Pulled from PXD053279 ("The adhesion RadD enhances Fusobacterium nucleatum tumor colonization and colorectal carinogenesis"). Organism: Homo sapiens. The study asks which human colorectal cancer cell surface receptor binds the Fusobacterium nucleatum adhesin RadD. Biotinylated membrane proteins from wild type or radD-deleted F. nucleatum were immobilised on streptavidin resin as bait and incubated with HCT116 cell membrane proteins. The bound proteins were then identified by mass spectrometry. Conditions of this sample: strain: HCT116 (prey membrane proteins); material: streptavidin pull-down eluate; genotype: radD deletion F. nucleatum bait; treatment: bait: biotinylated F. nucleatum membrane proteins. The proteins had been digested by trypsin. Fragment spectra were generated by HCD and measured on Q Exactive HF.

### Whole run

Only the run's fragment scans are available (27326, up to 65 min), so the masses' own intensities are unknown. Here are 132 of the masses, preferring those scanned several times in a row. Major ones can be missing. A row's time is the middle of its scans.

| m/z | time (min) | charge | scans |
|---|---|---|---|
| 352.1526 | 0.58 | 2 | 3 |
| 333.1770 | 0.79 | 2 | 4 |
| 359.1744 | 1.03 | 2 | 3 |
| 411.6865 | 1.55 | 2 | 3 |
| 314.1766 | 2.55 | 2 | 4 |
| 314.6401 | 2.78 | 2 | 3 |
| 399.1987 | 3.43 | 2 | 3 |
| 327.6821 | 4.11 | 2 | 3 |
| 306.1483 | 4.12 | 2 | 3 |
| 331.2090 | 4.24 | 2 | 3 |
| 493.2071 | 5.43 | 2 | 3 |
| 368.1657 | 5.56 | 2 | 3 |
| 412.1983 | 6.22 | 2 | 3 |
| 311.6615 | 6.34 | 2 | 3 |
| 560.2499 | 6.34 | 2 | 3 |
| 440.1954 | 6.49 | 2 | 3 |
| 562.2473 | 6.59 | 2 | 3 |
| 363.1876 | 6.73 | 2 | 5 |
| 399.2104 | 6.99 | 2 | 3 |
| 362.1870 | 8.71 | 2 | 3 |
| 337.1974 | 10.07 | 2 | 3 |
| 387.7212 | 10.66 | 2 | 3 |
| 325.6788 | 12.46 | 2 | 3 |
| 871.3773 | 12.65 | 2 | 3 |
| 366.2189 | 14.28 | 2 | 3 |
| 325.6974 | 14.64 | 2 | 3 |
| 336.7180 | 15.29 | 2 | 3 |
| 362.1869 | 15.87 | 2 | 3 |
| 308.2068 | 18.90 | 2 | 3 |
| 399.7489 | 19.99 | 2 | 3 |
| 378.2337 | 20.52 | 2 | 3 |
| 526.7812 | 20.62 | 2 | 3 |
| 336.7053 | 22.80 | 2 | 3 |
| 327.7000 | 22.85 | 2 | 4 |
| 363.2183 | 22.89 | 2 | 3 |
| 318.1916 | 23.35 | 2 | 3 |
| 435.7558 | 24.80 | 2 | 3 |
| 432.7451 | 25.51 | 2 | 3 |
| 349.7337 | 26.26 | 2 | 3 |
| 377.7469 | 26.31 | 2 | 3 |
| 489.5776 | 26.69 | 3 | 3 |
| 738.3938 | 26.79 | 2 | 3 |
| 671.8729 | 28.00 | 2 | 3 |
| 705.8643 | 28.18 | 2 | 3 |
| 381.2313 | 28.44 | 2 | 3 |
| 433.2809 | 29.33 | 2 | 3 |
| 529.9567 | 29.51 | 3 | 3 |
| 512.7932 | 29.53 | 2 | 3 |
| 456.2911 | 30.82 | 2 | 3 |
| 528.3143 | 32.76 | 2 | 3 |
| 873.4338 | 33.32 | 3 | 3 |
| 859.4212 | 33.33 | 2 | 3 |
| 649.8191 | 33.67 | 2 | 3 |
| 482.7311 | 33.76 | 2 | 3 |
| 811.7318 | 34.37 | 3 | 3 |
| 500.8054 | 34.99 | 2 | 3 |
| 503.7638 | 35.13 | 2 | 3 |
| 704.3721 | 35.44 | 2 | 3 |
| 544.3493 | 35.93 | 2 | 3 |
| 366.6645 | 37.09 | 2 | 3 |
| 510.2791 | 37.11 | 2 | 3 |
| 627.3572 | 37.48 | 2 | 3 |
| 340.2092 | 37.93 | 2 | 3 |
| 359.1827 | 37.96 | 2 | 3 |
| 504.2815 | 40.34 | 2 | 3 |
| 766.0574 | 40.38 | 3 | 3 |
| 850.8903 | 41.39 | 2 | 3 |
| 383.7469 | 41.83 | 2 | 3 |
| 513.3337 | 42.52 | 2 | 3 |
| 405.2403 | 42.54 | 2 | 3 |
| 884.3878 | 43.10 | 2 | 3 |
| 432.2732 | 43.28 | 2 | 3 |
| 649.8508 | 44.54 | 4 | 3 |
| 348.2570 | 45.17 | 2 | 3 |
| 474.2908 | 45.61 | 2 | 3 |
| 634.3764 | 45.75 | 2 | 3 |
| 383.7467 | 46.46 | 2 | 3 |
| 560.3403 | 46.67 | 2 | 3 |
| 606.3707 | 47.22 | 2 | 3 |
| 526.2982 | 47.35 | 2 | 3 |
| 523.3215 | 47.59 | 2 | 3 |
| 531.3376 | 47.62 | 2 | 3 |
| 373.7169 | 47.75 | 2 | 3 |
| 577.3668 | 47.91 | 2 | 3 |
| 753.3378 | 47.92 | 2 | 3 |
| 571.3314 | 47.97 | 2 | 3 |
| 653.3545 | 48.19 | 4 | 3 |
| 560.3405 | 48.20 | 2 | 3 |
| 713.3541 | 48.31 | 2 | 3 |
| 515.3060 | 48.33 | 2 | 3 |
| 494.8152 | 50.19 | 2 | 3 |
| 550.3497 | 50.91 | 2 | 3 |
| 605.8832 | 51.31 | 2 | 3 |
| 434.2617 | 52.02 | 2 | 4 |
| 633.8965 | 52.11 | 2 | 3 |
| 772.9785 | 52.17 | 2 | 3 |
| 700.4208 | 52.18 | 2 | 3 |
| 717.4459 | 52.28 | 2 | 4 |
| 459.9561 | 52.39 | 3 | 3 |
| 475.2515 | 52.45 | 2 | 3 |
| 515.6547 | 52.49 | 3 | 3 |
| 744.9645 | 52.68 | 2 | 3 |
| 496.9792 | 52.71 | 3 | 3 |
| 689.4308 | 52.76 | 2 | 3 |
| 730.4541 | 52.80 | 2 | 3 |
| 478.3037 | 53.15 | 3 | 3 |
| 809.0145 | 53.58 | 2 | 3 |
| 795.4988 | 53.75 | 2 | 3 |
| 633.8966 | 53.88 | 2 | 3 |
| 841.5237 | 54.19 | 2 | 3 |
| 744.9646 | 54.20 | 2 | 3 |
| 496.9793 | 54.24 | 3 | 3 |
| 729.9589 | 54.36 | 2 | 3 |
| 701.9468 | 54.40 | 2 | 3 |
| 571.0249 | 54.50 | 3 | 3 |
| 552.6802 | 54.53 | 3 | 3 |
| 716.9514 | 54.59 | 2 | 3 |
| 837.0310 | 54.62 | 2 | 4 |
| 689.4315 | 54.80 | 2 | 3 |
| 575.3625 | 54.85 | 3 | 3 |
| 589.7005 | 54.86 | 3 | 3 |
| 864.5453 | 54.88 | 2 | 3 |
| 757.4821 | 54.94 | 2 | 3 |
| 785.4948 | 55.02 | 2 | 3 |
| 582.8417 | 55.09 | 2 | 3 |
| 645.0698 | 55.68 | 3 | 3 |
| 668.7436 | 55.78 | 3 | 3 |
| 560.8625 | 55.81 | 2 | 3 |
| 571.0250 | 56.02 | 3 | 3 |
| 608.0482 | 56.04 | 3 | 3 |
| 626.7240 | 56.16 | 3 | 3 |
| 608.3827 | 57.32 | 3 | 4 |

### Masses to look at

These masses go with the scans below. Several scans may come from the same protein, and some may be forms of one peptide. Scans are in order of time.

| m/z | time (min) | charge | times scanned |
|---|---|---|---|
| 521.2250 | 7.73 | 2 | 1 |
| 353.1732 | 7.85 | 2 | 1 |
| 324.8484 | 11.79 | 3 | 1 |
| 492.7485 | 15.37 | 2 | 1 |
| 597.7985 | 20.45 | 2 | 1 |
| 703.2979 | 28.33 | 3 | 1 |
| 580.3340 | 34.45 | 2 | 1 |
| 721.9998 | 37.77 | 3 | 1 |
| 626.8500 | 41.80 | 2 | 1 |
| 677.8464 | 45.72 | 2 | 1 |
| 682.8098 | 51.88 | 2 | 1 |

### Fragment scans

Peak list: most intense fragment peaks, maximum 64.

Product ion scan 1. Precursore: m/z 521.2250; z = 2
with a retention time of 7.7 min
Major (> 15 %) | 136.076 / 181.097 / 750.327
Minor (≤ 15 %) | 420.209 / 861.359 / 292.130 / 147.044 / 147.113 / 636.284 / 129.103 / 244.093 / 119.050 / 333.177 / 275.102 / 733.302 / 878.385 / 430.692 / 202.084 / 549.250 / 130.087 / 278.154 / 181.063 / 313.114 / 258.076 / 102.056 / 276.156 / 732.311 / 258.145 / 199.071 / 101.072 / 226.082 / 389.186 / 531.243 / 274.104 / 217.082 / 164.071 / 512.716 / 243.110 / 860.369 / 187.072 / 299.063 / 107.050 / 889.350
Best candidate: YQNSESGEK 90%
Ions assigned:
101.072 → Imm-Q
102.056 → Imm-E
129.103 → y1-H2O
130.087 → y1-NH3
136.076 → Imm-Y
147.113 → y1
187.072 → int(GE)
199.071 → int(SE-H2O)
202.084 → int(NS)
217.082 → int(SE)
243.110 → int(QN)
258.145 → y2-H2O
274.104 → int(ESG)
275.102 → b2-NH3
276.156 → y2
292.130 → b2
333.177 → y3
420.209 → y4
430.692 → y8-H2O++
512.716 → precursor-NH3++
531.243 → y5-H2O
549.250 → y5
636.284 → y6
732.311 → y7-H2O
733.302 → y7-NH3
750.327 → y7
860.369 → y8-H2O
861.359 → y8-NH3
878.385 → y8

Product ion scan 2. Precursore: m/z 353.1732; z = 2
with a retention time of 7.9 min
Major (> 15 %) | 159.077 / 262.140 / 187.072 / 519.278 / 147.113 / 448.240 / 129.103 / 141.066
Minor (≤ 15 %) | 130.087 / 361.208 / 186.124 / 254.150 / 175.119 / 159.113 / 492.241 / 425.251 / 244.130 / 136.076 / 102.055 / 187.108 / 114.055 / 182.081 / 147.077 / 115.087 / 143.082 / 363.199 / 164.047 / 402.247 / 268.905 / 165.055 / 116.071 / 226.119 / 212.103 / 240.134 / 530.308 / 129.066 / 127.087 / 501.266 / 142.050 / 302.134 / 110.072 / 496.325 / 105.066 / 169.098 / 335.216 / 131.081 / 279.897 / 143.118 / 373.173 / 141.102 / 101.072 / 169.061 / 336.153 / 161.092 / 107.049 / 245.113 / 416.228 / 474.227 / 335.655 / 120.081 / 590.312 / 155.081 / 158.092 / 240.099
Best candidate: DAASVDK 99%
Ions assigned:
115.087 → int(AA-CO)
129.103 → y1-H2O
130.087 → y1-NH3
143.082 → int(AA)
147.113 → y1
159.077 → a2
159.113 → int(SV-CO)
169.061 → b2-H2O
169.098 → int(SV-H2O)
187.072 → b2
187.108 → int(SV)
240.099 → b3-H2O
244.130 → y2-H2O
245.113 → y2-NH3
262.140 → y2
302.134 → int(SVD)
361.208 → y3
373.173 → int(ASVD)
448.240 → y4
501.266 → y5-H2O
519.278 → y5
590.312 → y6

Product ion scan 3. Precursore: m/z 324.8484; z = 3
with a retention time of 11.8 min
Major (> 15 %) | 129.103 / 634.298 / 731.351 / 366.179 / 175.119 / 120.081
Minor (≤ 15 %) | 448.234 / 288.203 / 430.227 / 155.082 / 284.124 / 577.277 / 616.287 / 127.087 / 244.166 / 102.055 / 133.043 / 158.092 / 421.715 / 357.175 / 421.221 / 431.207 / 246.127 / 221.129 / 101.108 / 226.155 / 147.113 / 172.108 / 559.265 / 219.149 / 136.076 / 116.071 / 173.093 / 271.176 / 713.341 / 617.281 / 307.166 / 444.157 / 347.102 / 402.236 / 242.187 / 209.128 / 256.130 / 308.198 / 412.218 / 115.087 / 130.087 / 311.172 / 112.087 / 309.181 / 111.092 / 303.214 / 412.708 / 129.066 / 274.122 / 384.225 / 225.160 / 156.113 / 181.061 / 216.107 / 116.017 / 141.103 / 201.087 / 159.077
Best candidate: LKPGEC[+57.0215]LR 99%
Ions assigned:
101.108 → Imm-K
102.055 → Imm-E
112.087 → Imm-R-NH3
127.087 → int(PG-CO)
133.043 → Imm-C(cam)
155.082 → int(PG)
158.092 → y1-NH3
175.119 → y1
216.107 → y3-NH3++
225.160 → b2-NH3
226.155 → int(KP)
242.187 → b2
246.127 → int(C[+57.0215]L-CO)
271.176 → y2-NH3
274.122 → int(C[+57.0215]L)
284.124 → int(PGE)
288.203 → y2
347.102 → int(GEC[+57.0215])
357.175 → y6-H2O++
366.179 → y6++
412.218 → int(KPGE)
421.221 → y7-H2O++
421.715 → y7-NH3++
430.227 → y7++
431.207 → y3-NH3
444.157 → int(PGEC[+57.0215])
448.234 → y3
559.265 → y4-H2O
577.277 → y4
616.287 → y5-H2O
634.298 → y5
713.341 → y6-H2O
731.351 → y6

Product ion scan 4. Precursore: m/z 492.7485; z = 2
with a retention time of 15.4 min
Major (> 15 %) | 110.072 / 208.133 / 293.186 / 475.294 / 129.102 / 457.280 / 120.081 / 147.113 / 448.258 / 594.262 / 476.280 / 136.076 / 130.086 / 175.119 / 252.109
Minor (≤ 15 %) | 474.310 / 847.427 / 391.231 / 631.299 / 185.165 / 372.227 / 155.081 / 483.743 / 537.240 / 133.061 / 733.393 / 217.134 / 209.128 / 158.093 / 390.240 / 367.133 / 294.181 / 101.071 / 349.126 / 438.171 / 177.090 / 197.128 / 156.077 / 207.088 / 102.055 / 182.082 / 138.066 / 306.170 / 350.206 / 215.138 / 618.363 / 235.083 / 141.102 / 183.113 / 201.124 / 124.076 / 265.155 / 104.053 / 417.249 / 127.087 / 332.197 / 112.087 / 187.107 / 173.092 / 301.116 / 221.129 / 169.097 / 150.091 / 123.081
Best candidate: HNDNIMLK 99%
Ions assigned:
104.053 → Imm-M
110.072 → Imm-H
129.102 → y1-H2O
130.086 → y1-NH3
147.113 → y1
235.083 → b2-NH3
252.109 → b2
349.126 → b3-H2O
367.133 → b3
391.231 → y3
483.743 → precursor-H2O++
594.262 → b5
618.363 → y5
733.393 → y6
847.427 → y7

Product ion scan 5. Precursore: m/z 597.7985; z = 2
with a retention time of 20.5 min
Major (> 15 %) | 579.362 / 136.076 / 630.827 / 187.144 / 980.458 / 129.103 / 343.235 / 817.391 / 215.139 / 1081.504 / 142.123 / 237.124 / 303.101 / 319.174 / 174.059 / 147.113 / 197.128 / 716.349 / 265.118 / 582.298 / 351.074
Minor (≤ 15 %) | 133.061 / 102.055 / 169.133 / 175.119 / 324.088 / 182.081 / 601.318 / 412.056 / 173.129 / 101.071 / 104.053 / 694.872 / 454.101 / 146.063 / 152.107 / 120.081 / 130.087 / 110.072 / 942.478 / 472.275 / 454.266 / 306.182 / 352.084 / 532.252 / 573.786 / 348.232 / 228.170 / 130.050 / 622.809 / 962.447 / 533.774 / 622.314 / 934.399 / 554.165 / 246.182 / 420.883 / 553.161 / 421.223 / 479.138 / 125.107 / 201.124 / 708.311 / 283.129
Best candidate: ITYTDEEPVK 99%
Ions assigned:
102.055 → Imm-E
129.103 → y1-H2O
130.087 → y1-NH3
136.076 → Imm-Y
147.113 → y1
187.144 → a2
197.128 → b2-H2O
215.139 → b2
228.170 → y2-H2O
237.124 → int(TY-CO)
246.182 → y2
265.118 → int(TY)
343.235 → y3
454.266 → y4-H2O
472.275 → y4
532.252 → y9-H2O++
601.318 → y5
716.349 → y6
817.391 → y7
962.447 → y8-H2O
980.458 → y8
1081.504 → y9

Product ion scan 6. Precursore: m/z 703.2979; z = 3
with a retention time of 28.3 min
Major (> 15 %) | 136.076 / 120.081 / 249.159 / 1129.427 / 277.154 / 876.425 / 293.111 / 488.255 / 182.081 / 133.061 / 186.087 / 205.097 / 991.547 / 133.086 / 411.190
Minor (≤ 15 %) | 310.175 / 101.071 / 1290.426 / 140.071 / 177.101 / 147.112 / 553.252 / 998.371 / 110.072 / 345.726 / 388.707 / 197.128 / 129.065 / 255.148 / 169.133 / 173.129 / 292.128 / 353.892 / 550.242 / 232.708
Best candidate: no confident match

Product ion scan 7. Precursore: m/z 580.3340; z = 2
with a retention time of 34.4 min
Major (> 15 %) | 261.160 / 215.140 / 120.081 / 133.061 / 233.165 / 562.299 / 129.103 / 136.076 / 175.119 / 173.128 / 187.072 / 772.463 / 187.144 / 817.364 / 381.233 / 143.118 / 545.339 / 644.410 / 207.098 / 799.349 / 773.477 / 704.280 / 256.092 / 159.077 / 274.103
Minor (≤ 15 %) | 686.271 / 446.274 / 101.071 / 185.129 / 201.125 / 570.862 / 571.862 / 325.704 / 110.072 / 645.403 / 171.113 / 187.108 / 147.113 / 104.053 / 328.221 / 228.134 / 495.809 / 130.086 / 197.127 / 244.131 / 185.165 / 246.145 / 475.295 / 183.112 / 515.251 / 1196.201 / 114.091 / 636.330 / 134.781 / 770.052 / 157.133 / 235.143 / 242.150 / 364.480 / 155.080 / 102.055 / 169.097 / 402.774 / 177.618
Best candidate: no peptide assigned

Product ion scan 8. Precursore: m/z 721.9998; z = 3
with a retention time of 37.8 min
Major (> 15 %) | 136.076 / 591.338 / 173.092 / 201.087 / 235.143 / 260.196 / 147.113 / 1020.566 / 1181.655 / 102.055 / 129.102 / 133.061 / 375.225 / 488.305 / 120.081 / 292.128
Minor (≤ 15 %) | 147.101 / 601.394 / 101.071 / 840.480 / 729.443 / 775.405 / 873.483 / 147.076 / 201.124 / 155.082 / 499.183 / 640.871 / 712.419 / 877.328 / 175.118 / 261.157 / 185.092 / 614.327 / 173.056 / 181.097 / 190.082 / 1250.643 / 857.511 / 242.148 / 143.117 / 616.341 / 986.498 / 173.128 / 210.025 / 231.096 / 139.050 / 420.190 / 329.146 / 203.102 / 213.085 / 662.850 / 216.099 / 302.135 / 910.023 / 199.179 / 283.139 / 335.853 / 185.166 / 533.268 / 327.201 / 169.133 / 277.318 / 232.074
Best candidate: unassigned

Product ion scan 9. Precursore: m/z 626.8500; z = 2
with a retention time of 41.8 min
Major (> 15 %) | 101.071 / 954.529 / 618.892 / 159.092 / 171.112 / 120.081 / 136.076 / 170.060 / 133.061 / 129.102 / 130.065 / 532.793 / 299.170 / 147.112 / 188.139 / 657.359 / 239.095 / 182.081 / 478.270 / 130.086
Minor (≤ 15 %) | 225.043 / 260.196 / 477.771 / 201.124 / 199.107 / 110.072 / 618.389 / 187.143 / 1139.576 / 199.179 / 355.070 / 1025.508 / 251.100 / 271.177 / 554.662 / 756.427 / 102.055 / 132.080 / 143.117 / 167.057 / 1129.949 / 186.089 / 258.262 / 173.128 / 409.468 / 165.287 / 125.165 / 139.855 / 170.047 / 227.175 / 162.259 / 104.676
Best candidate: IGQPTVSYFLK 90%
Ions assigned:
101.071 → Imm-Q
120.081 → Imm-F
129.102 → y1-H2O
130.086 → y1-NH3
136.076 → Imm-Y
143.117 → a2
147.112 → y1
171.112 → b2
260.196 → y2
271.177 → a3
299.170 → b3
477.771 → y8++
532.793 → y9-H2O++
657.359 → y5
756.427 → y6
954.529 → y8

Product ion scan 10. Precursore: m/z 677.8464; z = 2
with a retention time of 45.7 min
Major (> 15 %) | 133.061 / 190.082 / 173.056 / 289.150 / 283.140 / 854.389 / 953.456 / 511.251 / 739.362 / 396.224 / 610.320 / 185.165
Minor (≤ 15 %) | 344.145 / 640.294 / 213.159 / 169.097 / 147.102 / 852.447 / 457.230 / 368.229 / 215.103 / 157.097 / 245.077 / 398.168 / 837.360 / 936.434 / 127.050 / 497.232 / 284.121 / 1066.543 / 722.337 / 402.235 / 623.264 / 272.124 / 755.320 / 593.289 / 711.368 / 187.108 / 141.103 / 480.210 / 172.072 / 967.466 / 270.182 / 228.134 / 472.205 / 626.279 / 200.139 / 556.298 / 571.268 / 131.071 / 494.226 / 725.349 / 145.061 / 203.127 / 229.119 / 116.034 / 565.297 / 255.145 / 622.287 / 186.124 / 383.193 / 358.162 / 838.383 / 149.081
Best candidate: no peptide assigned

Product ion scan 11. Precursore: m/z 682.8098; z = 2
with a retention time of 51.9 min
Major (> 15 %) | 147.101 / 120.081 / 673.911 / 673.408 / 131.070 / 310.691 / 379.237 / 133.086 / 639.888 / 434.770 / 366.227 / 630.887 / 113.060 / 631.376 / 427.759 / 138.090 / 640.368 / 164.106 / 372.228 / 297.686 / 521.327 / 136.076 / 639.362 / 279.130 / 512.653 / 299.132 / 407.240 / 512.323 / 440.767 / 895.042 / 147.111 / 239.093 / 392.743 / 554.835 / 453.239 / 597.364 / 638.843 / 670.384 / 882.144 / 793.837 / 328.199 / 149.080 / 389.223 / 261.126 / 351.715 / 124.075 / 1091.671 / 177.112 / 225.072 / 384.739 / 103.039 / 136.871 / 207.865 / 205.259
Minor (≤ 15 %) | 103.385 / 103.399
Best candidate: none found

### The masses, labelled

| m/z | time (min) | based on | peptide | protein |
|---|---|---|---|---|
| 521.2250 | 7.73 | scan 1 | YQNSESGEK | YBX1 |
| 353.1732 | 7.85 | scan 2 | DAASVDK | HNRNPDL |
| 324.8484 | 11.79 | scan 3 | LKPGEC[+57.0215]LR | LGALS1 |
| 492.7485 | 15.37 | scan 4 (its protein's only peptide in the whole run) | HNDNIMLK | PIK3C2B (rests on one peptide) |
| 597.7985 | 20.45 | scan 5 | ITYTDEEPVK | HNRNPDL |
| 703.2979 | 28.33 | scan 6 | unknown | - |
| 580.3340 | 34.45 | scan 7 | unknown | - |
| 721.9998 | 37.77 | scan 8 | unknown | - |
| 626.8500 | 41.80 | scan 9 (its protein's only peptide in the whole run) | IGQPTVSYFLK | MRPL11 (rests on one peptide) |
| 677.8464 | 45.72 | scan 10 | unknown | - |
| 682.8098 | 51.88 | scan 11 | unknown | - |

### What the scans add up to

- Scans 2 and 5: 2 peptides of Heterogeneous nuclear ribonucleoprotein D-like (HNRNPDL, O14979). These scans cover residues 198-204 and 279-288 of its 420 residues.